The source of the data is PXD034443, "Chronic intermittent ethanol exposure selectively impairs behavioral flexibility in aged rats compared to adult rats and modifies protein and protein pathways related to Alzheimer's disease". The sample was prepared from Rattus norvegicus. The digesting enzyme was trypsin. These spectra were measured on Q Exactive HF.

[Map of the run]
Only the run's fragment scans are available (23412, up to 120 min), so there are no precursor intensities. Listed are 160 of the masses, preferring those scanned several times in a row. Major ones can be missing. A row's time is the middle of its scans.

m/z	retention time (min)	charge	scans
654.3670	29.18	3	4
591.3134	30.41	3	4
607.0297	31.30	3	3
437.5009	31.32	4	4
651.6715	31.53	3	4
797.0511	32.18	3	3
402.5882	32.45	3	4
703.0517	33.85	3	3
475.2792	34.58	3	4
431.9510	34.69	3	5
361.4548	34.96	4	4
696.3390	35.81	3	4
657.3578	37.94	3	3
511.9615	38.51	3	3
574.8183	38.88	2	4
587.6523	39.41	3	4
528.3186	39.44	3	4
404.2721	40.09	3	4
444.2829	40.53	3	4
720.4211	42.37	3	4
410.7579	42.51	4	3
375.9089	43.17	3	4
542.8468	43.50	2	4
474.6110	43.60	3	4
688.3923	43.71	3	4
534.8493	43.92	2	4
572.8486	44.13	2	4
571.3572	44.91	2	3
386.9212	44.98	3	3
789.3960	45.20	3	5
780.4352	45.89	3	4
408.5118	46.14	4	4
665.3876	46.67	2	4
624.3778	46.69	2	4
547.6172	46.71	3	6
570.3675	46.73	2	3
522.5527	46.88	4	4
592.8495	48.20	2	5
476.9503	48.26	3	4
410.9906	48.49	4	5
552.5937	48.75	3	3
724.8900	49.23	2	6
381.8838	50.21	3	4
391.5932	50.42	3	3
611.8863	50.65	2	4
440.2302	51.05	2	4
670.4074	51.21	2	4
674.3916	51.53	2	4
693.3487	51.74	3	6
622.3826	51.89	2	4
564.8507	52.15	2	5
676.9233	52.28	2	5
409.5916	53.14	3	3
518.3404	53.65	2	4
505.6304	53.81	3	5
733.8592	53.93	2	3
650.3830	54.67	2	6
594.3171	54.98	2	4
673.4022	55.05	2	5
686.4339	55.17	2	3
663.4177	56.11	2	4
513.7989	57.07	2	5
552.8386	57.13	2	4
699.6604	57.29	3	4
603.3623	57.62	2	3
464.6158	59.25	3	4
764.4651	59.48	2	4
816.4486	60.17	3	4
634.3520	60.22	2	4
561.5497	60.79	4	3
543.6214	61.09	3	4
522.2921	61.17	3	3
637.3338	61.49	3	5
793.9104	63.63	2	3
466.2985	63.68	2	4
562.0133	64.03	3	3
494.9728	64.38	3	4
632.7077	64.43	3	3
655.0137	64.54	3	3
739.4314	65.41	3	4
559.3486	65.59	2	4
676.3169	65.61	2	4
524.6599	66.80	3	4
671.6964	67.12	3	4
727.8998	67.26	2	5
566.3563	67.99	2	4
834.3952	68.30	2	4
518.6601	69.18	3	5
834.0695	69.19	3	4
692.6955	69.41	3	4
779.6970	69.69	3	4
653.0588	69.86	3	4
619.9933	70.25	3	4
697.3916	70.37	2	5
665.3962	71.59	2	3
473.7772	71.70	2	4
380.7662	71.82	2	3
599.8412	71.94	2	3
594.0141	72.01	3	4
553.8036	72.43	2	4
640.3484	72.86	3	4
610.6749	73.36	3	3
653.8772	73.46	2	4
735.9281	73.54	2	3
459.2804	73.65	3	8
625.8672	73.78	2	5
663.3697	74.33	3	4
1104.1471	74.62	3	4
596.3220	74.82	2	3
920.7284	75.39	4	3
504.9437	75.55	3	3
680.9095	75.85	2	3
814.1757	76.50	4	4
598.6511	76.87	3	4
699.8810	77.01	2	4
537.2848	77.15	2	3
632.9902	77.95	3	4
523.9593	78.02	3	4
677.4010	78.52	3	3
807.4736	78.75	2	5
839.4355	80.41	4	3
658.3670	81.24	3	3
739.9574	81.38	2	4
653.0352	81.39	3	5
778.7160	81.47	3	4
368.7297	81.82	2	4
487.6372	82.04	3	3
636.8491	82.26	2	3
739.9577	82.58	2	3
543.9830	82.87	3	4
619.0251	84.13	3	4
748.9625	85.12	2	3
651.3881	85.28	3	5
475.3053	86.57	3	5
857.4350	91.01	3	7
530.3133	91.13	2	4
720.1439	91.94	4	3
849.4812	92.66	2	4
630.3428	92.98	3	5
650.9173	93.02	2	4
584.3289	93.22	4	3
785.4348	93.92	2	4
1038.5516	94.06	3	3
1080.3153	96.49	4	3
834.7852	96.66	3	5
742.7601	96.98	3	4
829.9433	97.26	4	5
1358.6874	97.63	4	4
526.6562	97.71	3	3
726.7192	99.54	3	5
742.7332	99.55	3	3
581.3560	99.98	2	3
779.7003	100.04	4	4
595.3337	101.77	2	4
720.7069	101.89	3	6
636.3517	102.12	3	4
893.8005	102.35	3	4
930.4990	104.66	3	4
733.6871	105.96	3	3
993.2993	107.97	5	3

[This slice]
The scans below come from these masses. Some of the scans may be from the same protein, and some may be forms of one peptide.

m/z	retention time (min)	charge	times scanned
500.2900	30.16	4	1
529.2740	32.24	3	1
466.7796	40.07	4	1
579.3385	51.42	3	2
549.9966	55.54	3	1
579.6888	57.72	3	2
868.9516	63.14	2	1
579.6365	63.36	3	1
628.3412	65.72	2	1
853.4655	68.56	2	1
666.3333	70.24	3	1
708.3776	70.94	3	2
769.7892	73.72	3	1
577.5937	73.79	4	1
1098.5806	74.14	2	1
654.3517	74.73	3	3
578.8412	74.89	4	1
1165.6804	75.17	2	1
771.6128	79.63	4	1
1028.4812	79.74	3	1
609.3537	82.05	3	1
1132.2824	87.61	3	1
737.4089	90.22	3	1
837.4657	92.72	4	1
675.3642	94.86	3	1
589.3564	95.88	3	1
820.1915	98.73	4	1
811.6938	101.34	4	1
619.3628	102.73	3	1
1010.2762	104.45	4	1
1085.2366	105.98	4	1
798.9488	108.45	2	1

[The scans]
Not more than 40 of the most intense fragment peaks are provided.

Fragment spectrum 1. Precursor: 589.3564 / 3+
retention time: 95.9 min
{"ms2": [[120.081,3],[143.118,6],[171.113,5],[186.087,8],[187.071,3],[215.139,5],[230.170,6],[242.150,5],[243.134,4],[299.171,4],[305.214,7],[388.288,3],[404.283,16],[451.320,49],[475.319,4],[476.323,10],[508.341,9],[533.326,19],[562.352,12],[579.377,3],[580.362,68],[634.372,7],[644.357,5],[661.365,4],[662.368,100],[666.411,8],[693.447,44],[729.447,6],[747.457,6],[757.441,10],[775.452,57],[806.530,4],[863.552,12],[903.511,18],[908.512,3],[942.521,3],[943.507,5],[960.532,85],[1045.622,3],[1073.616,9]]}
Rank 1: (tmtpro)-VEELQGLLEK(tmtpro)
Certainty: confident, 99%
From: Liprin-alpha-4 (Ppfia4, Q91Z80)
Explained peaks: y1 at 451.320 | y2 at 580.362 | y3 at 693.447 | y4 at 806.530 | y5 at 863.552 | b1 at 404.283 | b2 at 533.326 | b3 at 662.368 | b4 at 775.452 | b5 at 903.511 | b6 at 960.532 | b7 at 1073.616 | y2-H2O at 562.352 | b3-H2O at 644.357 | b4-H2O at 757.441 | b6-H2O at 942.521 | b6-NH3 at 943.507 | a3 at 634.372 | a4 at 747.457 | a7 at 1045.622 | internal-GL-CO at 143.118 | internal-GL at 171.113 | internal-QG at 186.087 | internal-EL-CO at 215.139 | internal-LQ at 242.150 | internal-EL at 243.134 | internal-LQG at 299.171 | whole tag at 305.214

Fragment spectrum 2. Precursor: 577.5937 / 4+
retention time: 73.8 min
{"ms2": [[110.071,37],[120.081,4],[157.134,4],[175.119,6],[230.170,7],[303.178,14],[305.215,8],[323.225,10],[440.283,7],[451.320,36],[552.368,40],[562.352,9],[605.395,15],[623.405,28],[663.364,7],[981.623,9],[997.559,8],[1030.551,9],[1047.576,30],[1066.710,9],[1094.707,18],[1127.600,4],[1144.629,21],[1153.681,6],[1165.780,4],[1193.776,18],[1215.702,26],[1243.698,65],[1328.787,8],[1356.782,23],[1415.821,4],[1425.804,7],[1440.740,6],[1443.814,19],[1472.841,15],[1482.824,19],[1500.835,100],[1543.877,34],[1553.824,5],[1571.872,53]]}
Rank 1: (tmtpro)-TQELRDPVLSGAIATK(tmtpro)
Certainty: confident, 99%
From: Choline/ethanolamine kinase (Chkb, O54783)
Explained peaks: y1 at 451.320 | y2 at 552.368 | y3 at 623.405 | b3 at 663.364 | b6 at 1047.576 | b7 at 1144.629 | b8 at 1243.698 | b9 at 1356.782 | b10 at 1443.814 | b11 at 1500.835 | b12 at 1571.872 | y3-H2O at 605.395 | b6-NH3 at 1030.551 | b7-NH3 at 1127.600 | b10-H2O at 1425.804 | b11-H2O at 1482.824 | a8 at 1215.702 | a9 at 1328.787 | a10 at 1415.821 | a11 at 1472.841 | a12 at 1543.877 | whole tag at 305.215

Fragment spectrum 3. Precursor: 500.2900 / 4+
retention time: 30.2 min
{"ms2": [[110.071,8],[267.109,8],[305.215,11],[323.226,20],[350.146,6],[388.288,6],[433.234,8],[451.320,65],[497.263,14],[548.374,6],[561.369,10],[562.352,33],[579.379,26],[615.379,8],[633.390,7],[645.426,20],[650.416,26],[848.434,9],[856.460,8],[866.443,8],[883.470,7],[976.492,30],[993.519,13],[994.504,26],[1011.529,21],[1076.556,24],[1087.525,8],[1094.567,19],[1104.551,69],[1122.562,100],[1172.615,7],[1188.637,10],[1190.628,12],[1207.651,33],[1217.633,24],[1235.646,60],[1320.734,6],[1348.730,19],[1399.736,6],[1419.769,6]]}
Rank 1: (tmtpro)-EHGTHQQLLAQK(tmtpro)
Certainty: confident, 99%
From: P-type phospholipid transporter (Abcb1a, A0A9K3Y745) (or a close relative)
Explained peaks: y1 at 451.320 | y2 at 579.379 | y3 at 650.416 | b5 at 866.443 | b6 at 994.504 | b7 at 1122.562 | b8 at 1235.646 | b9 at 1348.730 | b10 at 1419.769 | y2-H2O at 561.369 | y2-NH3 at 562.352 | y3-NH3 at 633.390 | b5-H2O at 848.434 | b6-H2O at 976.492 | b7-H2O at 1104.551 | b8-H2O at 1217.633 | a7 at 1094.567 | a8 at 1207.651 | a9 at 1320.734 | H immonium at 110.071 | whole tag at 305.215

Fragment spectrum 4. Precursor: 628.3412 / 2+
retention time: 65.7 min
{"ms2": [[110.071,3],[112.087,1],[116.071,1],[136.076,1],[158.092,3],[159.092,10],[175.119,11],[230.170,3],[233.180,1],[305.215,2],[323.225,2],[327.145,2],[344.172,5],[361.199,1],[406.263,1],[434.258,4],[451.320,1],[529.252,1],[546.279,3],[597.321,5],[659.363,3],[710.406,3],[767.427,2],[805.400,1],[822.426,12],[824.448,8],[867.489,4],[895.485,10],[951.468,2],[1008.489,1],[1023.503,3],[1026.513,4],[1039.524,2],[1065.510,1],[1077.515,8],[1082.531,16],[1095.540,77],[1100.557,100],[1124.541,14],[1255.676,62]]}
Rank 1: (tmtpro)-EYLGGAWR
Certainty: confident, 99%
From: Choline/ethanolamine kinase (Chkb, O54783)
Explained peaks: y1 at 175.119 | y2 at 361.199 | y5 at 546.279 | y6 at 659.363 | y7 at 822.426 | b1 at 434.258 | b2 at 597.321 | b3 at 710.406 | b4 at 767.427 | b5 at 824.448 | b6 at 895.485 | y1-NH3 at 158.092 | y2-NH3 at 344.172 | y5-NH3 at 529.252 | y7-NH3 at 805.400 | a1 at 406.263 | a6 at 867.489 | p at 1255.676 | R-NH3 immonium at 112.087 | Y immonium at 136.076 | W immonium at 159.092 | whole tag at 305.215

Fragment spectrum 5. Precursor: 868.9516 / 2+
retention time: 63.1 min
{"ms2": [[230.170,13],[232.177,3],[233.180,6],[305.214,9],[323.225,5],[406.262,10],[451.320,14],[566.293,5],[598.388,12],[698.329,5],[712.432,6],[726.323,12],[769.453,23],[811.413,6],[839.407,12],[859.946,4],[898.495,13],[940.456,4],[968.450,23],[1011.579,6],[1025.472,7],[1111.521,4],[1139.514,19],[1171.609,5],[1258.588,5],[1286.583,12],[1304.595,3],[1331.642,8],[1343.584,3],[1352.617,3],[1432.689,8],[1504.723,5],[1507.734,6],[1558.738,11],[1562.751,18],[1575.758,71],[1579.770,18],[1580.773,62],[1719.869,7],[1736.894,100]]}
Rank 1: (tmtpro)-TC(cam)C(cam)LEGNFK(tmtpro)
Certainty: confident, 99%
From: Voltage-dependent calcium channel gamma-2 subunit (Cacng2, Q71RJ2)
Explained peaks: y1 at 451.320 | y2 at 598.388 | y3 at 712.432 | y4 at 769.453 | y5 at 898.495 | y6 at 1011.579 | y7 at 1171.609 | y8 at 1331.642 | b1 at 406.262 | b2 at 566.293 | b3 at 726.323 | b4 at 839.407 | b5 at 968.450 | b6 at 1025.472 | b7 at 1139.514 | b8 at 1286.583 | a3 at 698.329 | a4 at 811.413 | a5 at 940.456 | a7 at 1111.521 | a8 at 1258.588 | p-H2O 2+ at 859.946 | p at 1736.894 | whole tag at 305.214

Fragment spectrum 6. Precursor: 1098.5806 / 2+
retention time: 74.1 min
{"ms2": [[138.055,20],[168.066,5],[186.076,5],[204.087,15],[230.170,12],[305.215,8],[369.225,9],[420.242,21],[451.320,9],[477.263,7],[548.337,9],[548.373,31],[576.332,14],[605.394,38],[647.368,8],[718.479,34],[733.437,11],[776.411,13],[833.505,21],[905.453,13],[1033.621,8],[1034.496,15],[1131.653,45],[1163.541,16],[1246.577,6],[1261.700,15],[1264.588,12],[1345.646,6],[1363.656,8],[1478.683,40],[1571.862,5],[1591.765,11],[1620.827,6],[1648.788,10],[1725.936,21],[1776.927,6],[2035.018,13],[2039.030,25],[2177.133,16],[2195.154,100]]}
Rank 1: (tmtpro)-DGVAEEEETVDLGPK(tmtpro)
Certainty: confident, 99%
From: Liprin-alpha-4 (Ppfia4, Q91Z80)
Explained peaks: y1 at 451.320 | y2 at 548.373 | y3 at 605.394 | y4 at 718.479 | y5 at 833.505 | y7 at 1033.621 | y12 at 1620.827 | y14 at 1776.927 | b1 at 420.242 | b2 at 477.263 | b3 at 576.332 | b4 at 647.368 | b5 at 776.411 | b6 at 905.453 | b7 at 1034.496 | b8 at 1163.541 | b9 at 1264.588 | b10 at 1363.656 | b11 at 1478.683 | b12 at 1591.765 | b13 at 1648.788 | b9-H2O at 1246.577 | b10-H2O at 1345.646 | a3 at 548.337 | whole tag at 305.215

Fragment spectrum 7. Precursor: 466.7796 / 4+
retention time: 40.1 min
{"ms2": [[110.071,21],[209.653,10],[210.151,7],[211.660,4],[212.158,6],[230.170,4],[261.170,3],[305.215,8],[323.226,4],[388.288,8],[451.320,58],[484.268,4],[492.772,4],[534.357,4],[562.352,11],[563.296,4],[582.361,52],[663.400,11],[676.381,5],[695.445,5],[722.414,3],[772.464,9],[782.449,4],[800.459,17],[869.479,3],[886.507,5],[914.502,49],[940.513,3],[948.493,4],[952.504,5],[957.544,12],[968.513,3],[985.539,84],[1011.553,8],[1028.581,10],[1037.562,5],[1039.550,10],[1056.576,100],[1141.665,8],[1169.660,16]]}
Rank 1: K(tmtpro)ETHNAAIIMK(tmtpro)
Certainty: probable, 90%
Close rivals: (tmtpro)-KETHNAAIIMK(tmtpro) - unlikely, 5%
Same sequence; the site is what is uncertain.
From: Glia maturation factor beta (Gmfb, Q63228)
Explained peaks under the best match: y1 at 451.320 | y2 at 582.361 | y3 at 695.445 | b2 at 562.352 | b3 at 663.400 | b4 at 800.459 | b5 at 914.502 | b6 at 985.539 | b7 at 1056.576 | b8 at 1169.660 | b4-H2O at 782.449 | b6-NH3 at 968.513 | b6-H2O 2+ at 484.268 | b7-NH3 at 1039.550 | a2 at 534.357 | a4 at 772.464 | a5 at 886.507 | a6 at 957.544 | a7 at 1028.581 | a8 at 1141.665 | H immonium at 110.071 | whole tag at 305.215

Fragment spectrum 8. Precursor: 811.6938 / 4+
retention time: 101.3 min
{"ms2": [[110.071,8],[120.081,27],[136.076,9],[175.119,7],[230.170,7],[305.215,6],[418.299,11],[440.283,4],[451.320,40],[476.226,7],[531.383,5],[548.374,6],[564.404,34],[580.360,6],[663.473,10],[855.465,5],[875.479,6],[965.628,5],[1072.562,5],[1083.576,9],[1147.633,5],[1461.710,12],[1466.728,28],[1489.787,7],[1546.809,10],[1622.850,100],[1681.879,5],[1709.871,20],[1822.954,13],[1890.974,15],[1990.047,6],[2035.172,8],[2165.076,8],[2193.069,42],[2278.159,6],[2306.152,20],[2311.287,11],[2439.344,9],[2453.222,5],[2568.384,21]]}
Rank 1: (tmtpro)-IYDMDK(tmtpro)DGYISN(-nh3)GELFQVLK(tmtpro)
Certainty: possible, 60%
Close rivals: (tmtpro)-IYDMDK(tmtpro)DGYISNGELFQ(-nh3)VLK(tmtpro) - unlikely, 5%
Same sequence; the site is what is uncertain.
From: Calcineurin subunit B type 1 (Ppp3r1, P63100), if the peptide is right
Explained peaks under the best match: y1 at 451.320 | y2 at 564.404 | y3 at 663.473 | b1 at 418.299 | b7 at 1489.787 | b8 at 1546.809 | b9 at 1709.871 | b10 at 1822.954 | b14 at 2193.069 | b15 at 2306.152 | b16 at 2453.222 | a9 at 1681.879 | a14 at 2165.076 | a15 at 2278.159 | F immonium at 120.081 | Y immonium at 136.076 | whole tag at 305.215

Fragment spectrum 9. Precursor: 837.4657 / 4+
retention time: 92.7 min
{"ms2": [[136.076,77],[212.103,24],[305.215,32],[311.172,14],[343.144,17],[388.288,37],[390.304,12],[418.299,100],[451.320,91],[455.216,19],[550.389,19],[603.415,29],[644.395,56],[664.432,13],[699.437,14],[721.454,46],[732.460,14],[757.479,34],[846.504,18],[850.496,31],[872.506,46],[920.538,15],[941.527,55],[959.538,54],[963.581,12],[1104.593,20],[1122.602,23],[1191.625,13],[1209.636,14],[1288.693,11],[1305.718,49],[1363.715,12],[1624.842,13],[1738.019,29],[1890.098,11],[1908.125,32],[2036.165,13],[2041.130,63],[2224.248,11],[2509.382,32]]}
Rank 1: (tmtpro)-IPEIDSYSTEGLK(tmtpro)PNMLEGNVK(tmtpro)
Certainty: confident, 99%
From: P-type phospholipid transporter (Abcb1a, A0A9K3Y745)
Explained peaks: y1 at 451.320 | y2 at 550.389 | y3 at 664.432 | y4 at 721.454 | y5 at 850.496 | y6 at 963.581 | y9 at 1305.718 | y10 at 1738.019 | y12 at 1908.125 | b1 at 418.299 | b3 at 644.395 | b4 at 757.479 | b5 at 872.506 | b6 at 959.538 | b7 at 1122.602 | b8 at 1209.636 | y9-NH3 at 1288.693 | y12-H2O at 1890.098 | b6-H2O at 941.527 | b7-H2O at 1104.593 | b8-H2O at 1191.625 | a1 at 390.304 | internal-PN at 212.103 | internal-PNM at 343.144 | internal-PEID at 455.216 | internal-GLK(tmtpro) at 603.415 | internal-EGLK(tmtpro) at 732.460 | Y immonium at 136.076 | whole tag at 305.215

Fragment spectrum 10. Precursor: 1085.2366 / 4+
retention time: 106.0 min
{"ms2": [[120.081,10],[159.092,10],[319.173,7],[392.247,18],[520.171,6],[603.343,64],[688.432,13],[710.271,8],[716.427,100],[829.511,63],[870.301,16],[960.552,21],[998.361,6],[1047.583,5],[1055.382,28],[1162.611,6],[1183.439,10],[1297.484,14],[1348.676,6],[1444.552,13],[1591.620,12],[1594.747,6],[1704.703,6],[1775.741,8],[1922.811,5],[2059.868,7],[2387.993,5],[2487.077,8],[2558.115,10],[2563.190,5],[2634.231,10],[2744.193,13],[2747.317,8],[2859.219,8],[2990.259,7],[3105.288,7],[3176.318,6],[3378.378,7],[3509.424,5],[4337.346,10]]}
Rank 1: (tmtpro)-SPNIIMSDADMDWAVEQAHFALFFNQGQC(cam)C(cam)C(cam)AGSR
Certainty: confident, 99%
From: Aldehyde dehydrogenase, mitochondrial (Aldh2, P11884)
Explained peaks: y3 at 319.173 | y6 at 710.271 | y7 at 870.301 | y8 at 998.361 | y9 at 1055.382 | y10 at 1183.439 | y11 at 1297.484 | y12 at 1444.552 | y13 at 1591.620 | y14 at 1704.703 | y15 at 1775.741 | y16 at 1922.811 | y17 at 2059.868 | y20 at 2387.993 | y21 at 2487.077 | y22 at 2558.115 | y23 at 2744.193 | y24 at 2859.219 | y25 at 2990.259 | y26 at 3105.288 | y27 at 3176.318 | y29 at 3378.378 | y30 at 3509.424 | b1 at 392.247 | b3 at 603.343 | b4 at 716.427 | b5 at 829.511 | b6 at 960.552 | b7 at 1047.583 | b8 at 1162.611 | b10 at 1348.676 | b12 at 1594.747 | b20 at 2563.190 | b21 at 2634.231 | b22 at 2747.317 | a4 at 688.432 | F immonium at 120.081 | W immonium at 159.092

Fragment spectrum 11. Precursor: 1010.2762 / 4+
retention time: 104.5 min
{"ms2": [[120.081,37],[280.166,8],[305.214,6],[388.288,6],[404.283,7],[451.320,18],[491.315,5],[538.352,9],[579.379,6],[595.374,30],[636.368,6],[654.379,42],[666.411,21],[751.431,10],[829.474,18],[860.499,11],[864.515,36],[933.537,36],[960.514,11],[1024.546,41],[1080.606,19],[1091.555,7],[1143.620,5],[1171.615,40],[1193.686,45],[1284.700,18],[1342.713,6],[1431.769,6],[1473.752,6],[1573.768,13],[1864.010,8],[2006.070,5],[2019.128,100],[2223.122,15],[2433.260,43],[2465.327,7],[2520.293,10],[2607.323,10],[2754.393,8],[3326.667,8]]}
Rank 1: (tmtpro)-VSYPLC(cam)FIFSSPLGC(cam)K(tmtpro)PEQQMMYAGSK(tmtpro)
Certainty: confident, 99%
From: Glia maturation factor beta (Gmfb, Q63228)
Explained peaks: y1 at 451.320 | y2 at 538.352 | y3 at 595.374 | y4 at 666.411 | y5 at 829.474 | y6 at 960.514 | y7 at 1091.555 | y11 at 1573.768 | y12 at 2006.070 | y14 at 2223.122 | y16 at 2433.260 | y17 at 2520.293 | y18 at 2607.323 | y19 at 2754.393 | b1 at 404.283 | b2 at 491.315 | b3 at 654.379 | b4 at 751.431 | b5 at 864.515 | b6 at 1024.546 | b7 at 1171.615 | b8 at 1284.700 | b9 at 1431.769 | b16 at 2465.327 | b3-H2O at 636.368 | a7 at 1143.620 | internal-PLGC(cam)K(tmtpro) at 860.499 | F immonium at 120.081 | whole tag at 305.214

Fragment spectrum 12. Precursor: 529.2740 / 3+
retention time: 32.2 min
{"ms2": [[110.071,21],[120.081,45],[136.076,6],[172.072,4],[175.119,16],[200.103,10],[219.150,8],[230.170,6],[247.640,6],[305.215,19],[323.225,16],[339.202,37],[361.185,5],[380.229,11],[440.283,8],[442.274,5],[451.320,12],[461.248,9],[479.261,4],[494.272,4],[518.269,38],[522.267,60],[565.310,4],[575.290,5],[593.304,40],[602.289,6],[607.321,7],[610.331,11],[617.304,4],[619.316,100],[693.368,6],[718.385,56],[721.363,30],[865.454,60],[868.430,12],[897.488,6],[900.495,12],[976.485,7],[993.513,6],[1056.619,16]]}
Rank 1: (tmtpro)-NCAQFVTGSQAR
Certainty: confident, 99%
From: ATP synthase peripheral stalk subunit d, mitochondrial (Atp5pd, P31399)
Explained peaks: y1 at 175.119 | y4 at 461.248 | y5 at 518.269 | y6 at 619.316 | y7 at 718.385 | y8 at 865.454 | y9 at 993.513 | b2 at 522.267 | b3 at 593.304 | b4 at 721.363 | b5 at 868.430 | y6-NH3 at 602.289 | y9-NH3 at 976.485 | b3-H2O at 575.290 | a2 at 494.272 | a3 at 565.310 | a4 at 693.368 | internal-AQ at 200.103 | F immonium at 120.081 | whole tag at 305.215

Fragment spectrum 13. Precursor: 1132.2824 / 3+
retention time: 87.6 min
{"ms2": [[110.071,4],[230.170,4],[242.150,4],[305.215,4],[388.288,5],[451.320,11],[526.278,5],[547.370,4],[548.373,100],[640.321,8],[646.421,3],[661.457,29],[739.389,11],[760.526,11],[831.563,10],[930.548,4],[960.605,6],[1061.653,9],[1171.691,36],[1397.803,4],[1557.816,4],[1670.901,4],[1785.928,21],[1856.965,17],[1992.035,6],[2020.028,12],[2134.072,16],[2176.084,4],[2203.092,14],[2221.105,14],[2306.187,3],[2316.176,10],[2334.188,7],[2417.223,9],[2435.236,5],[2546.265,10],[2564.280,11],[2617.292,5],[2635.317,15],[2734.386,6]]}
Rank 1: IQFHNVK(tmtpro)PEC(cam)LDAYNSLTEAVLPK(tmtpro)
Certainty: confident, 99%
From: Nipsnap homolog 1 (Nipsnap1, A0A8I6ALY8)
Explained peaks: y1 at 451.320 | y2 at 548.373 | y3 at 661.457 | y4 at 760.526 | y5 at 831.563 | y6 at 960.605 | y7 at 1061.653 | b2 at 242.150 | b4 at 526.278 | b5 at 640.321 | b6 at 739.389 | b7 at 1171.691 | b10 at 1557.816 | b11 at 1670.901 | b12 at 1785.928 | b13 at 1856.965 | b14 at 2020.028 | b15 at 2134.072 | b16 at 2221.105 | b17 at 2334.188 | b18 at 2435.236 | b19 at 2564.280 | b20 at 2635.317 | b21 at 2734.386 | b16-H2O at 2203.092 | b17-H2O at 2316.176 | b18-H2O at 2417.223 | b19-H2O at 2546.265 | b20-H2O at 2617.292 | a14 at 1992.035 | a17 at 2306.187 | internal-NVK(tmtpro) at 646.421 | H immonium at 110.071 | whole tag at 305.215

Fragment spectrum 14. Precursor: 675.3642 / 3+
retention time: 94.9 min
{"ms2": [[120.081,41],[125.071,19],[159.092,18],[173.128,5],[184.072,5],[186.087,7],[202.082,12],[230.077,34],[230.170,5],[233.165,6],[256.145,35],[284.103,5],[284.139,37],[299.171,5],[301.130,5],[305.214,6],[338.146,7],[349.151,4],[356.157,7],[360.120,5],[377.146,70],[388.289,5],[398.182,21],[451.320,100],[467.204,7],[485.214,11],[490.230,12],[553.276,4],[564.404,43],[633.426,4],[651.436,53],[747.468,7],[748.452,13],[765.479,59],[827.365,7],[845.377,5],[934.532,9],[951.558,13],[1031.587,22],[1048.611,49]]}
Rank 1: NDFIGQSTIPWNSLK(tmtpro)
Certainty: confident, 99%
From: 1-phosphatidylinositol 4,5-bisphosphate phosphodiesterase delta-1 (Plcd1, P10688)
Explained peaks: y1 at 451.320 | y2 at 564.404 | y3 at 651.436 | y4 at 765.479 | y5 at 951.558 | y6 at 1048.611 | b2 at 230.077 | b3 at 377.146 | b4 at 490.230 | y3-H2O at 633.426 | y4-H2O at 747.468 | y4-NH3 at 748.452 | y5-NH3 at 934.532 | y6-NH3 at 1031.587 | b3-NH3 at 360.120 | b8-H2O at 845.377 | a2 at 202.082 | a3 at 349.151 | internal-GQ at 186.087 | internal-PW-CO at 256.145 | internal-PW at 284.139 | internal-IGQ at 299.171 | internal-WN at 301.130 | internal-PWN at 398.182 | internal-PWNS at 485.214 | F immonium at 120.081 | W immonium at 159.092 | whole tag at 305.214

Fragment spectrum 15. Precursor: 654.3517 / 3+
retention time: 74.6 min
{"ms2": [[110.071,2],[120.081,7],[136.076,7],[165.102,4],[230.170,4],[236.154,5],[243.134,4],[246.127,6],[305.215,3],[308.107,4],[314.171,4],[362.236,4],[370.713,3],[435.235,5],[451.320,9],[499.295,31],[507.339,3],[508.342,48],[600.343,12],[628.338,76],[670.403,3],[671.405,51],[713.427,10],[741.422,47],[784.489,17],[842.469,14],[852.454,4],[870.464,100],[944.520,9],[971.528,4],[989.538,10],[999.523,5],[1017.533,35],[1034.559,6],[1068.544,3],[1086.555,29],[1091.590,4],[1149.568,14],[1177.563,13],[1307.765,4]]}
Rank 1: (tmtpro)-GHELEFC(cam)LYGK(tmtpro)
Certainty: confident, 99%
From: Sortilin (Sort1, O54861)
Explained peaks: y1 at 451.320 | y2 at 508.342 | y3 at 671.405 | y4 at 784.489 | y5 at 944.520 | y6 at 1091.590 | b1 at 362.236 | b2 at 499.295 | b3 at 628.338 | b4 at 741.422 | b5 at 870.464 | b6 at 1017.533 | b7 at 1177.563 | b5-H2O at 852.454 | b6-H2O at 999.523 | a3 at 600.343 | a4 at 713.427 | a5 at 842.469 | a6 at 989.538 | a7 at 1149.568 | internal-EL at 243.134 | internal-FC(cam) at 308.107 | H immonium at 110.071 | F immonium at 120.081 | Y immonium at 136.076 | whole tag at 305.215

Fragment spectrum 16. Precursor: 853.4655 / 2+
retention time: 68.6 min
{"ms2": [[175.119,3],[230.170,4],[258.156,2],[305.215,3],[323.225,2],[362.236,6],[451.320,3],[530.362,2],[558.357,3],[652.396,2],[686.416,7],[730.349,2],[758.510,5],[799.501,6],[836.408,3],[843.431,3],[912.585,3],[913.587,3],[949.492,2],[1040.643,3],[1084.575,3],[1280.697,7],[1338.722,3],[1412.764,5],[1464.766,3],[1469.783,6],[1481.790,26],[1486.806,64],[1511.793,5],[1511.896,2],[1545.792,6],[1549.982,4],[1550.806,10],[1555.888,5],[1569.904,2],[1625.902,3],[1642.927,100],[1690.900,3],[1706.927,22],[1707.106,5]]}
Rank 1: (tmtpro)-GPVQLIQQSEM(ox)R
Certainty: probable, 90%
From: Potassium channel tetramerization domain containing 16 (Kctd16, A0ABK0M5I7)
Explained peaks: y1 at 175.119 | b1 at 362.236 | b3 at 558.357 | b4 at 686.416 | b5 at 799.501 | b6 at 912.585 | b7 at 1040.643 | y2-CH4SO at 258.156 | y6-CH4SO at 730.349 | y7-CH4SO at 843.431 | y9-CH4SO at 1084.575 | y11-CH4SO at 1280.697 | a3 at 530.362 | whole tag at 305.215 | b6 isotope at 913.587

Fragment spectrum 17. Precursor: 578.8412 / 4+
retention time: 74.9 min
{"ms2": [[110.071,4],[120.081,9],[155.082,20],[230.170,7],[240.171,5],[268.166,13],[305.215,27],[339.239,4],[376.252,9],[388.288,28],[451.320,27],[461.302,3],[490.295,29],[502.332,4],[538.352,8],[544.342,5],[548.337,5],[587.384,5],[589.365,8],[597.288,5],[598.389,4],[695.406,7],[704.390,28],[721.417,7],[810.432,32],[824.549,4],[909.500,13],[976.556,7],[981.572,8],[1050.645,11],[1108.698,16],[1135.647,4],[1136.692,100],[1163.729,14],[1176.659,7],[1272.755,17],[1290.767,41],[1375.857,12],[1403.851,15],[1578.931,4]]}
Rank 1: (tmtpro)-ANVDK(tmtpro)PGLVDD(-h2o)FK(tmtpro)
Certainty: likely, 80%
Close rivals: (tmtpro)-ANVDK(tmtpro)PGLVD(-h2o)DFK(tmtpro) - unlikely, 5%
Same sequence; the site is what is uncertain.
From: ATP synthase peripheral stalk subunit d, mitochondrial (Atp5pd, P31399)
Explained peaks under the best match: y1 at 451.320 | y2 at 598.389 | y3 at 695.406 | y4 at 810.432 | y5 at 909.500 | y8 at 1176.659 | b1 at 376.252 | b2 at 490.295 | b3 at 589.365 | b4 at 704.390 | b5 at 1136.692 | b7 at 1290.767 | b8 at 1403.851 | b7-H2O at 1272.755 | a5 at 1108.698 | a8 at 1375.857 | internal-PG at 155.082 | internal-PGL at 268.166 | internal-DK(tmtpro) at 548.337 | internal-K(tmtpro)PG at 587.384 | F immonium at 120.081 | whole tag at 305.215

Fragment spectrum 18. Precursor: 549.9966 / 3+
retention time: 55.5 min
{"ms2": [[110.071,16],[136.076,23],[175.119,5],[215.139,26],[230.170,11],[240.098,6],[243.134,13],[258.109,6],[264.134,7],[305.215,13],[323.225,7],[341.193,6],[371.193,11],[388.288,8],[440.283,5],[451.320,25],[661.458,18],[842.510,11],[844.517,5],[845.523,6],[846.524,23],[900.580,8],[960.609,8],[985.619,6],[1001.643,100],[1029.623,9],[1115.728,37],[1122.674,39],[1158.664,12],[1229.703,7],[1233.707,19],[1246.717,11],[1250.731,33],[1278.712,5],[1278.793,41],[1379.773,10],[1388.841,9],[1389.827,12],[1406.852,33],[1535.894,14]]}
Rank 1: LEQYLPSRPLK(tmtpro)
Certainty: confident, 99%
From: Choline/ethanolamine kinase (Chkb, O54783)
Explained peaks: y1 at 451.320 | y3 at 661.458 | y6 at 1001.643 | b2 at 243.134 | b3 at 371.193 | a2 at 215.139 | internal-PSR at 341.193 | Y immonium at 136.076 | whole tag at 305.215

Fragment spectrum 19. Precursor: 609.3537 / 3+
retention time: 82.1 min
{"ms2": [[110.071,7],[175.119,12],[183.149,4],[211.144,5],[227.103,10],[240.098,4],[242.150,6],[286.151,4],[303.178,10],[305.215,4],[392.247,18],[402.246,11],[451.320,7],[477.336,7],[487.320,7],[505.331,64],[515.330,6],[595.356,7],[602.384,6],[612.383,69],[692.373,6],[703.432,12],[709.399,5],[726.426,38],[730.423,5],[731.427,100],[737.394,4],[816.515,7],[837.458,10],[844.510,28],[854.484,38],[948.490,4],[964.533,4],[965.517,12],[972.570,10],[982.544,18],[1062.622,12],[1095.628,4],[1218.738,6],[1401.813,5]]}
Rank 1: (tmtpro)-SLPELQQNPLVQR
Certainty: confident, 99%
From: Calcineurin subunit B type 1 (Ppp3r1, P63100)
Explained peaks: y1 at 175.119 | y2 at 303.178 | y3 at 402.246 | y4 at 515.330 | y5 at 612.383 | y6 at 726.426 | y7 at 854.484 | y8 at 982.544 | y9 at 1095.628 | b1 at 392.247 | b2 at 505.331 | b3 at 602.384 | b4 at 731.427 | b5 at 844.510 | b6 at 972.570 | y2-NH3 at 286.151 | y5-NH3 at 595.356 | y6-NH3 at 709.399 | y7-NH3 at 837.458 | y8-NH3 at 965.517 | b2-H2O at 487.320 | a2 at 477.336 | a4 at 703.432 | a5 at 816.515 | internal-LP-CO at 183.149 | internal-LP at 211.144 | internal-PE at 227.103 | internal-LQ at 242.150 | whole tag at 305.215

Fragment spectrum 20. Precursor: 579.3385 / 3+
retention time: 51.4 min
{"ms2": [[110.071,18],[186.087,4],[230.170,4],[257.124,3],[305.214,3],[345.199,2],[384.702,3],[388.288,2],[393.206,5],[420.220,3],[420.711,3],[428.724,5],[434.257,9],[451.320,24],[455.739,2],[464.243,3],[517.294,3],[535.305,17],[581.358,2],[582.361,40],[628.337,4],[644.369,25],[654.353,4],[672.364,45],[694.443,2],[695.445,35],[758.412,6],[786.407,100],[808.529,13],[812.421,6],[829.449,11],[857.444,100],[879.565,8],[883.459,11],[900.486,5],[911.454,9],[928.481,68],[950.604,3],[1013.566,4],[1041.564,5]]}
Compared with scan 7, this peptide measures about 128.10 Da lighter. Shared peaks include scan 7's y1, y2 and y3. Moved by the same mass: that scan's b2 to 434.257 (b1 here), b3 to 535.305 (b2 here), b4 to 672.364 (b3 here), b5 to 786.407 (b4 here), b6 to 857.444 (b5 here).
Rank 1: (tmtpro)-ETHNAAIIMK(tmtpro)
Certainty: confident, 99%
From: Glia maturation factor beta (Gmfb, Q63228)
Explained peaks: y1 at 451.320 | y2 at 582.361 | y3 at 695.445 | y4 at 808.529 | y5 at 879.565 | y6 at 950.604 | b1 at 434.257 | b2 at 535.305 | b3 at 672.364 | b4 at 786.407 | b5 at 857.444 | b6 at 928.481 | b7 at 1041.564 | b2-H2O at 517.294 | b3-H2O at 654.353 | b4-H2O 2+ at 384.702 | b5-H2O 2+ at 420.220 | b5-NH3 2+ at 420.711 | b6-NH3 at 911.454 | b6-H2O 2+ at 455.739 | a3 at 644.369 | a4 at 758.412 | a5 at 829.449 | a6 at 900.486 | a7 at 1013.566 | internal-NA at 186.087 | internal-NAA at 257.124 | H immonium at 110.071 | whole tag at 305.214

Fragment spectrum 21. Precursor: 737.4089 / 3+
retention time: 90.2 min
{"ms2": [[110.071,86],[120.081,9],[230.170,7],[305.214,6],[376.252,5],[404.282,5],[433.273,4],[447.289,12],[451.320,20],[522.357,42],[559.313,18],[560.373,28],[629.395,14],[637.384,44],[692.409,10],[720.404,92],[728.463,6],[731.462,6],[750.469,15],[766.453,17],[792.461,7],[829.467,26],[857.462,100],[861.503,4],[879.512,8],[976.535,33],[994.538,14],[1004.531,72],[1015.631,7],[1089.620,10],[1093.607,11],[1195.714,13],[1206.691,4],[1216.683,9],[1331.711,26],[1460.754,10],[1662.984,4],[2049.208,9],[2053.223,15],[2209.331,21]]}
Rank 1: (tmtpro)-AALC(cam)HFIVDELN(deam)AK(tmtpro)
Certainty: confident, 99%
From: Beta-soluble NSF attachment protein (Napb, P85969)
Explained peaks: y1 at 451.320 | y2 at 522.357 | y3 at 637.384 | y4 at 750.469 | y5 at 879.512 | y6 at 994.538 | y7 at 1093.607 | y8 at 1206.691 | b1 at 376.252 | b2 at 447.289 | b3 at 560.373 | b4 at 720.404 | b5 at 857.462 | b6 at 1004.531 | b7 2+ at 559.313 | b8 at 1216.683 | b9 at 1331.711 | b10 at 1460.754 | y5-H2O at 861.503 | y6-H2O at 976.535 | a4 at 692.409 | a5 at 829.467 | H immonium at 110.071 | F immonium at 120.081 | whole tag at 305.214

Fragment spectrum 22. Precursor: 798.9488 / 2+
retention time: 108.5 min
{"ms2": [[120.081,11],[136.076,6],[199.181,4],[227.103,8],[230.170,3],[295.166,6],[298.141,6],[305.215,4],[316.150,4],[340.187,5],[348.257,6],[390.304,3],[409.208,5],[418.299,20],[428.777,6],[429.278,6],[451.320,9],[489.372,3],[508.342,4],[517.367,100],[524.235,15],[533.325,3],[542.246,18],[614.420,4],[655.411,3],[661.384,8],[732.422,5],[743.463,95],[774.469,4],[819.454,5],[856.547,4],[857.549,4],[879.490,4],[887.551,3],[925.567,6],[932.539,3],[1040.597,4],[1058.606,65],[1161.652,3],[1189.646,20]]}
Rank 1: (tmtpro)-LVPELSDMIIY
Certainty: confident, 99%
From: 1-phosphatidylinositol 4,5-bisphosphate phosphodiesterase delta-1 (Plcd1, P10688)
Explained peaks: y2 at 295.166 | b1 at 418.299 | b2 at 517.367 | b3 at 614.420 | b4 at 743.463 | b5 at 856.547 | b7 at 1058.606 | b8 at 1189.646 | b6-H2O at 925.567 | b7-H2O at 1040.597 | a1 at 390.304 | a2 at 489.372 | a8 at 1161.652 | internal-PE at 227.103 | internal-LSD-H2O at 298.141 | internal-LSD at 316.150 | internal-PEL at 340.187 | internal-PELSD at 542.246 | Y immonium at 136.076 | whole tag at 305.215

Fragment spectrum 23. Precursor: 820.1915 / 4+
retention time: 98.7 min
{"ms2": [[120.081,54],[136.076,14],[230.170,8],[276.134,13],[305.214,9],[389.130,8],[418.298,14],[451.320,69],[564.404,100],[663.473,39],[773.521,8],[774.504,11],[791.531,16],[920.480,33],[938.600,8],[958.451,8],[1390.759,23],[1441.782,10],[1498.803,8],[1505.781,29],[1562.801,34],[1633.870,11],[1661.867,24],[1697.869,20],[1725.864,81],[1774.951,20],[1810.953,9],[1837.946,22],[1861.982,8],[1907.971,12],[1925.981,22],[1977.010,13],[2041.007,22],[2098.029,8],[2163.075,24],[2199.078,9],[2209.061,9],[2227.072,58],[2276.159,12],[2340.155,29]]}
Rank 1: (tmtpro)-IYDM(ox)DK(tmtpro)DGYISN(deam)GELFQVLK(tmtpro)
Certainty: probable, 95%
From: Calcineurin subunit B type 1 (Ppp3r1, P63100)
Explained peaks: y1 at 451.320 | y2 at 564.404 | y3 at 663.473 | y4 at 791.531 | y5 at 938.600 | b1 at 418.298 | b5 at 958.451 | b6 at 1390.759 | b7 at 1505.781 | b8 at 1562.801 | b9 at 1725.864 | b11 at 1925.981 | b12 at 2041.007 | b13 at 2098.029 | b14 at 2227.072 | b15 at 2340.155 | y4-H2O at 773.521 | y4-NH3 at 774.504 | b7-CH4SO at 1441.782 | b8-CH4SO at 1498.803 | b9-CH4SO at 1661.867 | b10-CH4SO at 1774.951 | b11-CH4SO at 1861.982 | b11-H2O at 1907.971 | b12-CH4SO at 1977.010 | b14-CH4SO at 2163.075 | b14-H2O at 2209.061 | b15-CH4SO at 2276.159 | a9 at 1697.869 | a14 at 2199.078 | internal-FQ at 276.134 | internal-SN(deam)GE at 389.130 | F immonium at 120.081 | Y immonium at 136.076 | whole tag at 305.214

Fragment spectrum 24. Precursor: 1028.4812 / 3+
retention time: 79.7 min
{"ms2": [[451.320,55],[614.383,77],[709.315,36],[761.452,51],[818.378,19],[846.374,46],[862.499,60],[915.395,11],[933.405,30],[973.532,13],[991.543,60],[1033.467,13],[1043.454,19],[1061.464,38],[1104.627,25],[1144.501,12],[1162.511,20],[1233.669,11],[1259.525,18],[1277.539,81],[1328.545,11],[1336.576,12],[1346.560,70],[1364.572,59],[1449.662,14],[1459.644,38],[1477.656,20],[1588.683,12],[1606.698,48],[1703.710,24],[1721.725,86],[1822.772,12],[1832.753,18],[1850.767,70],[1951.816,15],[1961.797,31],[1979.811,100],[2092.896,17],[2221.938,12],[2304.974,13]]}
Rank 1: (tmtpro)-EC(cam)DHSQTDSLEDEEIETFYK(tmtpro)
Certainty: confident, 99%
From: 1-phosphatidylinositol 4,5-bisphosphate phosphodiesterase delta-1 (Plcd1, P10688)
Explained peaks: y1 at 451.320 | y2 at 614.383 | y3 at 761.452 | y4 at 862.499 | y5 at 991.543 | y6 at 1104.627 | y7 at 1233.669 | b3 at 709.315 | b4 at 846.374 | b5 at 933.405 | b6 at 1061.464 | b7 at 1162.511 | b8 at 1277.539 | b9 at 1364.572 | b10 at 1477.656 | b11 at 1606.698 | b12 at 1721.725 | b13 at 1850.767 | b14 at 1979.811 | b15 at 2092.896 | b16 at 2221.938 | y5-H2O at 973.532 | b5-H2O at 915.395 | b6-H2O at 1043.454 | b7-H2O at 1144.501 | b8-H2O at 1259.525 | b9-H2O at 1346.560 | b10-H2O at 1459.644 | b11-H2O at 1588.683 | b12-H2O at 1703.710 | b13-H2O at 1832.753 | b14-H2O at 1961.797 | b17-H2O at 2304.974 | a4 at 818.378 | a6 at 1033.467 | a9 at 1336.576 | a10 at 1449.662 | a13 at 1822.772 | a14 at 1951.816

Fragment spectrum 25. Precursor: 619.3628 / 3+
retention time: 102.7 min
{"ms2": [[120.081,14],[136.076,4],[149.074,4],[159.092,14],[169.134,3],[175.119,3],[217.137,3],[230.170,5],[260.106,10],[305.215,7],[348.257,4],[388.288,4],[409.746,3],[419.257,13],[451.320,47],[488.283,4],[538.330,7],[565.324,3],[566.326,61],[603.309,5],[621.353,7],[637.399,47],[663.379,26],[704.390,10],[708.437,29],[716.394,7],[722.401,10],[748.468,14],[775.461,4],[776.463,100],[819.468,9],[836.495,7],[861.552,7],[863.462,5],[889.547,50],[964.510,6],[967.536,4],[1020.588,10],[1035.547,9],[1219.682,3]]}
Rank 1: (tmtpro)-NFPLLMQAWK(tmtpro)
Certainty: confident, 99%
From: Aldehyde dehydrogenase, mitochondrial (Aldh2, P11884)
Explained peaks: y1 at 451.320 | y2 at 637.399 | y3 at 708.437 | y4 at 836.495 | y5 at 967.536 | b1 at 419.257 | b2 at 566.326 | b3 at 663.379 | b4 at 776.463 | b5 at 889.547 | b6 at 1020.588 | b8 at 1219.682 | y4-NH3 at 819.468 | a2 at 538.330 | a4 at 748.468 | a5 at 861.552 | internal-MQ at 260.106 | F immonium at 120.081 | W immonium at 159.092 | whole tag at 305.215

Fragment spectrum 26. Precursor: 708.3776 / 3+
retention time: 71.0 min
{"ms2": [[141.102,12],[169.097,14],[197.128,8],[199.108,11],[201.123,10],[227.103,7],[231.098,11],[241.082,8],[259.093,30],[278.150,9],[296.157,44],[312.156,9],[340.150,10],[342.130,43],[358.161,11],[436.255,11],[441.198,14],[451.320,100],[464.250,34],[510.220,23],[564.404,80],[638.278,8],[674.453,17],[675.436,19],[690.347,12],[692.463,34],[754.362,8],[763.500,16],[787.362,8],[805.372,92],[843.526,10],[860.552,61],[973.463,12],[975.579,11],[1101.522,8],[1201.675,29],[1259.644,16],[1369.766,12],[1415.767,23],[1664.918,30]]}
Rank 1: EEVTPPTPAPEDPAQLK(tmtpro)
Certainty: confident, 99%
From: Protein LYRIC (Mtdh, Q9Z1W6)
Explained peaks: y1 at 451.320 | y2 at 564.404 | y3 at 692.463 | y4 at 763.500 | y5 at 860.552 | y6 at 975.579 | y8 at 1201.675 | y10 at 1369.766 | y13 at 1664.918 | b2 at 259.093 | b3 at 358.161 | b7 at 754.362 | y3-H2O at 674.453 | y3-NH3 at 675.436 | y5-NH3 at 843.526 | b2-H2O at 241.082 | b3-H2O at 340.150 | b4-H2O at 441.198 | a2 at 231.098 | internal-PA-CO at 141.102 | internal-PA at 169.097 | internal-TP at 199.108 | internal-VT at 201.123 | internal-PE at 227.103 | internal-PED at 342.130 | internal-PPTPA at 464.250 | internal-PAPED at 510.220 | internal-PEDPAQ at 638.278

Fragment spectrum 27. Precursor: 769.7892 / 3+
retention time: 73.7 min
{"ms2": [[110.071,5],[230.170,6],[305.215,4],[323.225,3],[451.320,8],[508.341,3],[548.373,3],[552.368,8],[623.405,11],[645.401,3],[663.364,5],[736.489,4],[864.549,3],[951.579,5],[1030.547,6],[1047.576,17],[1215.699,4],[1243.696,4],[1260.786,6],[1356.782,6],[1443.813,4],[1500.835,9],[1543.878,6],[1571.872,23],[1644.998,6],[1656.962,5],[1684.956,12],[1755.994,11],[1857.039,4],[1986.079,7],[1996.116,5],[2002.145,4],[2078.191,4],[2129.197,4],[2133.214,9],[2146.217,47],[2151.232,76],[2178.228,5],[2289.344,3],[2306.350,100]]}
The same neutral mass as scan 2, in a different charge state and at about the same time. Recurring here: that scan's b8, b9, b10, b11, b12, y1, y2 and y3.
Rank 1: (tmtpro)-TQELRDPVLSGAIATK(tmtpro)
Certainty: confident, 99%
From: Choline/ethanolamine kinase (Chkb, O54783)
Explained peaks: y1 at 451.320 | y2 at 552.368 | y3 at 623.405 | y4 at 736.489 | y6 at 864.549 | y7 at 951.579 | y10 at 1260.786 | y13 at 1644.998 | b3 at 663.364 | b6 at 1047.576 | b8 at 1243.696 | b9 at 1356.782 | b10 at 1443.813 | b11 at 1500.835 | b12 at 1571.872 | b13 at 1684.956 | b14 at 1755.994 | b15 at 1857.039 | b6-NH3 at 1030.547 | a8 at 1215.699 | a12 at 1543.878 | a13 at 1656.962 | whole tag at 305.215

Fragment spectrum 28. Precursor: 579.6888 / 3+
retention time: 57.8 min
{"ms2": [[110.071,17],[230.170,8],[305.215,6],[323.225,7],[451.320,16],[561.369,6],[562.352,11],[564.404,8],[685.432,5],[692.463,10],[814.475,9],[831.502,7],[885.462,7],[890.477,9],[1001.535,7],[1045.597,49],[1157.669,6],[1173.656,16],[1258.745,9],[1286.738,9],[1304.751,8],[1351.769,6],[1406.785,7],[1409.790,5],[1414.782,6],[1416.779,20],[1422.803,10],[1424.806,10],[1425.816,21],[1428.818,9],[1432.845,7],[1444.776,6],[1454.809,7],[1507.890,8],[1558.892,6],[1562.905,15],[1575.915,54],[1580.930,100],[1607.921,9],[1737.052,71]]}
Rank 1: (tmtpro)-LRQEVDQLK(tmtpro)
Certainty: confident, 99%
From: Liprin-alpha-4 (Ppfia4, Q91Z80)
Explained peaks: y1 at 451.320 | y2 at 564.404 | y3 at 692.463 | b4 at 831.502 | b6 at 1045.597 | b7 at 1173.656 | b8 at 1286.738 | b3-NH3 at 685.432 | b4-NH3 at 814.475 | a8 at 1258.745 | p at 1737.052 | whole tag at 305.215

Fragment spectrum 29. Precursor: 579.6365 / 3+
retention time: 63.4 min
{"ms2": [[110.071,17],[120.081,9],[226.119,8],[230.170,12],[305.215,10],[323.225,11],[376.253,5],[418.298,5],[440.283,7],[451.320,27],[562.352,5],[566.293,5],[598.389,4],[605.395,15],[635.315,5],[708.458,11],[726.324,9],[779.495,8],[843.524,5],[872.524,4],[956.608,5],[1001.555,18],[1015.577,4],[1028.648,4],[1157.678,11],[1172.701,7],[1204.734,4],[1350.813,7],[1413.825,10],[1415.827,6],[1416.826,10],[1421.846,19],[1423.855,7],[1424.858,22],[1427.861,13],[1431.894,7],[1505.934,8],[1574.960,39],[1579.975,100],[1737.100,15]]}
Same neutral mass as scan 5, in a different charge state and at about the same time. Shared peaks include scan 5's b2, b3, y1 and y2.
Rank 1: (tmtpro)-TC(cam)C(cam)LEGNFK(tmtpro)
Certainty: probable, 90%
From: Voltage-dependent calcium channel gamma-2 subunit (Cacng2, Q71RJ2)
Explained peaks: y1 at 451.320 | y2 at 598.389 | b2 at 566.293 | b3 at 726.324 | F immonium at 120.081 | whole tag at 305.215

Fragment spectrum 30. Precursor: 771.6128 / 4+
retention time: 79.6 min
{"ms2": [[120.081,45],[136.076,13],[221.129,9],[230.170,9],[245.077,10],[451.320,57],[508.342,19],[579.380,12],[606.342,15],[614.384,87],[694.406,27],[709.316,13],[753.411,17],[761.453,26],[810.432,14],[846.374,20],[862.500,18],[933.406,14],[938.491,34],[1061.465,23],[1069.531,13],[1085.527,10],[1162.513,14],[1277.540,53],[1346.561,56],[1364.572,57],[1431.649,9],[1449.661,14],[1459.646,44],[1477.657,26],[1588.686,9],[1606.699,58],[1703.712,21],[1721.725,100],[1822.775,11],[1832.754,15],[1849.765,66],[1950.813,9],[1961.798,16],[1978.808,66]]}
The same neutral mass as scan 24, in a different charge state and at about the same time. Recurring here: that scan's b9, b10, b11, b12, y1, y2, y3 and y4.
Rank 1: (tmtpro)-EC(cam)DHSQTDSLEDEEIETFYK(tmtpro)
Certainty: confident, 99%
From: 1-phosphatidylinositol 4,5-bisphosphate phosphodiesterase delta-1 (Plcd1, P10688)
Explained peaks: y1 at 451.320 | y2 at 614.384 | y3 at 761.453 | y4 at 862.500 | b3 at 709.316 | b4 at 846.374 | b5 at 933.406 | b6 at 1061.465 | b7 at 1162.513 | b8 at 1277.540 | b9 at 1364.572 | b10 at 1477.657 | b11 at 1606.699 | b12 at 1721.725 | b9-H2O at 1346.561 | b10-H2O at 1459.646 | b11-H2O at 1588.686 | b12-H2O at 1703.712 | b13-H2O at 1832.754 | b14-H2O at 1961.798 | a10 at 1449.661 | internal-ED at 245.077 | F immonium at 120.081 | Y immonium at 136.076

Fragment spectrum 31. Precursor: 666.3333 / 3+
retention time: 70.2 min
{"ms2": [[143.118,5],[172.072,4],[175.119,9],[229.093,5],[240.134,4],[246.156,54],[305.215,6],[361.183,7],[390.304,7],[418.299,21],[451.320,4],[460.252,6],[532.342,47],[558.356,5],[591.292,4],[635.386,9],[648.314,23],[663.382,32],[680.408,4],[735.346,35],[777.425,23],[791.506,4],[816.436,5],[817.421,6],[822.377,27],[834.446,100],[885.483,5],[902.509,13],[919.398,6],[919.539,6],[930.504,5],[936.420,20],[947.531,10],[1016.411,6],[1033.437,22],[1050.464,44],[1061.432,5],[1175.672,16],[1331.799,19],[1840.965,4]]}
Rank 1: (tmtpro)-INMNGINNSSGMVDAR
Certainty: confident, 99%
From: Ubiquitin-conjugating enzyme E2 variant 2 (Ube2v2, Q7M767)
Explained peaks: y1 at 175.119 | y2 at 246.156 | y3 at 361.183 | y4 at 460.252 | y5 at 591.292 | y6 at 648.314 | y7 at 735.346 | y8 at 822.377 | y9 at 936.420 | y10 at 1050.464 | b1 at 418.299 | b2 at 532.342 | b3 at 663.382 | b4 at 777.425 | b5 at 834.446 | b6 at 947.531 | y9-NH3 at 919.398 | y10-NH3 at 1033.437 | b5-H2O at 816.436 | b5-NH3 at 817.421 | b6-NH3 at 930.504 | a1 at 390.304 | a3 at 635.386 | a6 at 919.539 | internal-NG at 172.072 | internal-NN at 229.093 | whole tag at 305.215

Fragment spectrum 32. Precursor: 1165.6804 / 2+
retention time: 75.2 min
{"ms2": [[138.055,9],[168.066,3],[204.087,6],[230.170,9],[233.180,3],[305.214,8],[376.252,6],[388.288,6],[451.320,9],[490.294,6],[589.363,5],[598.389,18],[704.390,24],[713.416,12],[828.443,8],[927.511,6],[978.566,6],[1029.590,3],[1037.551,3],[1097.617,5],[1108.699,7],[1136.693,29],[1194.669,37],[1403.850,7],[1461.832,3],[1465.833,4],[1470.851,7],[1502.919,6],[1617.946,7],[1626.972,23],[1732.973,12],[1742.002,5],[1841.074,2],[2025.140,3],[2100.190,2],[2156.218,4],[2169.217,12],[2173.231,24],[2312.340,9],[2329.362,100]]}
Rank 1: (tmtpro)-ANVDK(tmtpro)PGLVDDFK(tmtpro)
Certainty: confident, 99%
From: ATP synthase peripheral stalk subunit d, mitochondrial (Atp5pd, P31399)
Explained peaks: y1 at 451.320 | y2 at 598.389 | y3 at 713.416 | y4 at 828.443 | y5 at 927.511 | y7 at 1097.617 | y8 at 1194.669 | y9 at 1626.972 | y10 at 1742.002 | y11 at 1841.074 | b1 at 376.252 | b2 at 490.294 | b3 at 589.363 | b4 at 704.390 | b5 at 1136.693 | b8 at 1403.850 | b9 at 1502.919 | b10 at 1617.946 | b11 at 1732.973 | a5 at 1108.699 | whole tag at 305.214

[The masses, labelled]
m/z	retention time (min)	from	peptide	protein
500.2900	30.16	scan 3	(tmtpro)-EHGTHQQLLAQK(tmtpro)	Abcb1a (or a close relative)
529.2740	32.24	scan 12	(tmtpro)-NCAQFVTGSQAR	Atp5pd
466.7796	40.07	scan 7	K(tmtpro)ETHNAAIIMK(tmtpro) (site uncertain)	Gmfb
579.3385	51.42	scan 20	(tmtpro)-ETHNAAIIMK(tmtpro)	Gmfb
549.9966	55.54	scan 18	LEQYLPSRPLK(tmtpro)	Chkb
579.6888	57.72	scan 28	(tmtpro)-LRQEVDQLK(tmtpro)	Ppfia4
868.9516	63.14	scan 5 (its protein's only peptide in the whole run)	(tmtpro)-TC(cam)C(cam)LEGNFK(tmtpro)	Cacng2 (rests on one peptide)
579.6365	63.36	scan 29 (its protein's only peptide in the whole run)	(tmtpro)-TC(cam)C(cam)LEGNFK(tmtpro)	Cacng2 (rests on one peptide)
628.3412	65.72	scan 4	(tmtpro)-EYLGGAWR	Chkb
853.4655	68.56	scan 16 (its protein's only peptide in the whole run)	(tmtpro)-GPVQLIQQSEM(ox)R	Kctd16 (rests on one peptide)
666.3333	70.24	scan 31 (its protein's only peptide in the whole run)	(tmtpro)-INMNGINNSSGMVDAR	Ube2v2 (rests on one peptide)
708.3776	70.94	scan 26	EEVTPPTPAPEDPAQLK(tmtpro)	Mtdh
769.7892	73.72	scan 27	(tmtpro)-TQELRDPVLSGAIATK(tmtpro)	Chkb
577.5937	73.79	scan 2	(tmtpro)-TQELRDPVLSGAIATK(tmtpro)	Chkb
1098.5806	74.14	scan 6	(tmtpro)-DGVAEEEETVDLGPK(tmtpro)	Ppfia4
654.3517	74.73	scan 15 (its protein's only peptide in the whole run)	(tmtpro)-GHELEFC(cam)LYGK(tmtpro)	Sort1 (rests on one peptide)
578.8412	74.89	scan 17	(tmtpro)-ANVDK(tmtpro)PGLVDD(-h2o)FK(tmtpro) (site uncertain)	Atp5pd
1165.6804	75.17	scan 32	(tmtpro)-ANVDK(tmtpro)PGLVDDFK(tmtpro)	Atp5pd
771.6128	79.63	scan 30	(tmtpro)-EC(cam)DHSQTDSLEDEEIETFYK(tmtpro)	Plcd1
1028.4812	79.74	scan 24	(tmtpro)-EC(cam)DHSQTDSLEDEEIETFYK(tmtpro)	Plcd1
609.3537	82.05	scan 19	(tmtpro)-SLPELQQNPLVQR	Ppp3r1
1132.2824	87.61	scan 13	IQFHNVK(tmtpro)PEC(cam)LDAYNSLTEAVLPK(tmtpro)	Nipsnap1
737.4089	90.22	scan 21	(tmtpro)-AALC(cam)HFIVDELN(deam)AK(tmtpro)	Napb
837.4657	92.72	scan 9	(tmtpro)-IPEIDSYSTEGLK(tmtpro)PNMLEGNVK(tmtpro)	Abcb1a
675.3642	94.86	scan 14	NDFIGQSTIPWNSLK(tmtpro)	Plcd1
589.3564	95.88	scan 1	(tmtpro)-VEELQGLLEK(tmtpro)	Ppfia4
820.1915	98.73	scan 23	(tmtpro)-IYDM(ox)DK(tmtpro)DGYISN(deam)GELFQVLK(tmtpro)	Ppp3r1
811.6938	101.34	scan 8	(tmtpro)-IYDMDK(tmtpro)DGYISN(-nh3)GELFQVLK(tmtpro) (uncertain)	Ppp3r1, if the peptide is right
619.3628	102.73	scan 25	(tmtpro)-NFPLLMQAWK(tmtpro)	Aldh2
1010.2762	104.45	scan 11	(tmtpro)-VSYPLC(cam)FIFSSPLGC(cam)K(tmtpro)PEQQMMYAGSK(tmtpro)	Gmfb
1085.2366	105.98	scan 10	(tmtpro)-SPNIIMSDADMDWAVEQAHFALFFNQGQC(cam)C(cam)C(cam)AGSR	Aldh2
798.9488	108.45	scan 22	(tmtpro)-LVPELSDMIIY	Plcd1

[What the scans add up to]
- Scans 1, 6 and 28: 3 peptides of Liprin-alpha-4 (Ppfia4, Q91Z80). These scans cover residues 62-76, 86-95 and 320-328 of its 1043 residues.
- Scans 2, 4, 18 and 27: 3 peptides of Choline/ethanolamine kinase (Chkb, O54783). These scans cover residues 55-62 and 144-170 of its 394 residues.
- Scans 3 and 9: 2 peptides of P-type phospholipid transporter (Abcb1a, A0A9K3Y745). These scans cover residues 1007-1028 and 1245-1256 of its 1272 residues. 1 of the peptides could also come from a close relative.
- Scans 7, 11 and 20: 3 peptides of Glia maturation factor beta (Gmfb, Q63228). These scans cover residues 25-35 and 82-108 of its 142 residues.
- Scans 10 and 25: 2 peptides of Aldehyde dehydrogenase, mitochondrial (Aldh2, P11884). These scans cover residues 188-197 and 292-326 of its 519 residues.
- Scans 12, 17 and 32: 2 peptides of ATP synthase peripheral stalk subunit d, mitochondrial (Atp5pd, P31399). These scans cover residues 59-71 and 100-111 of its 161 residues.
- Scans 14, 22, 24 and 30: 3 peptides of 1-phosphatidylinositol 4,5-bisphosphate phosphodiesterase delta-1 (Plcd1, P10688). These scans cover residues 187-206, 488-498 and 713-727 of its 756 residues.
- Scans 19 and 23: 2 peptides of Calcineurin subunit B type 1 (Ppp3r1, P63100). These scans cover residues 45-57 and 98-117 of its 170 residues. Scan 8 may belong here too.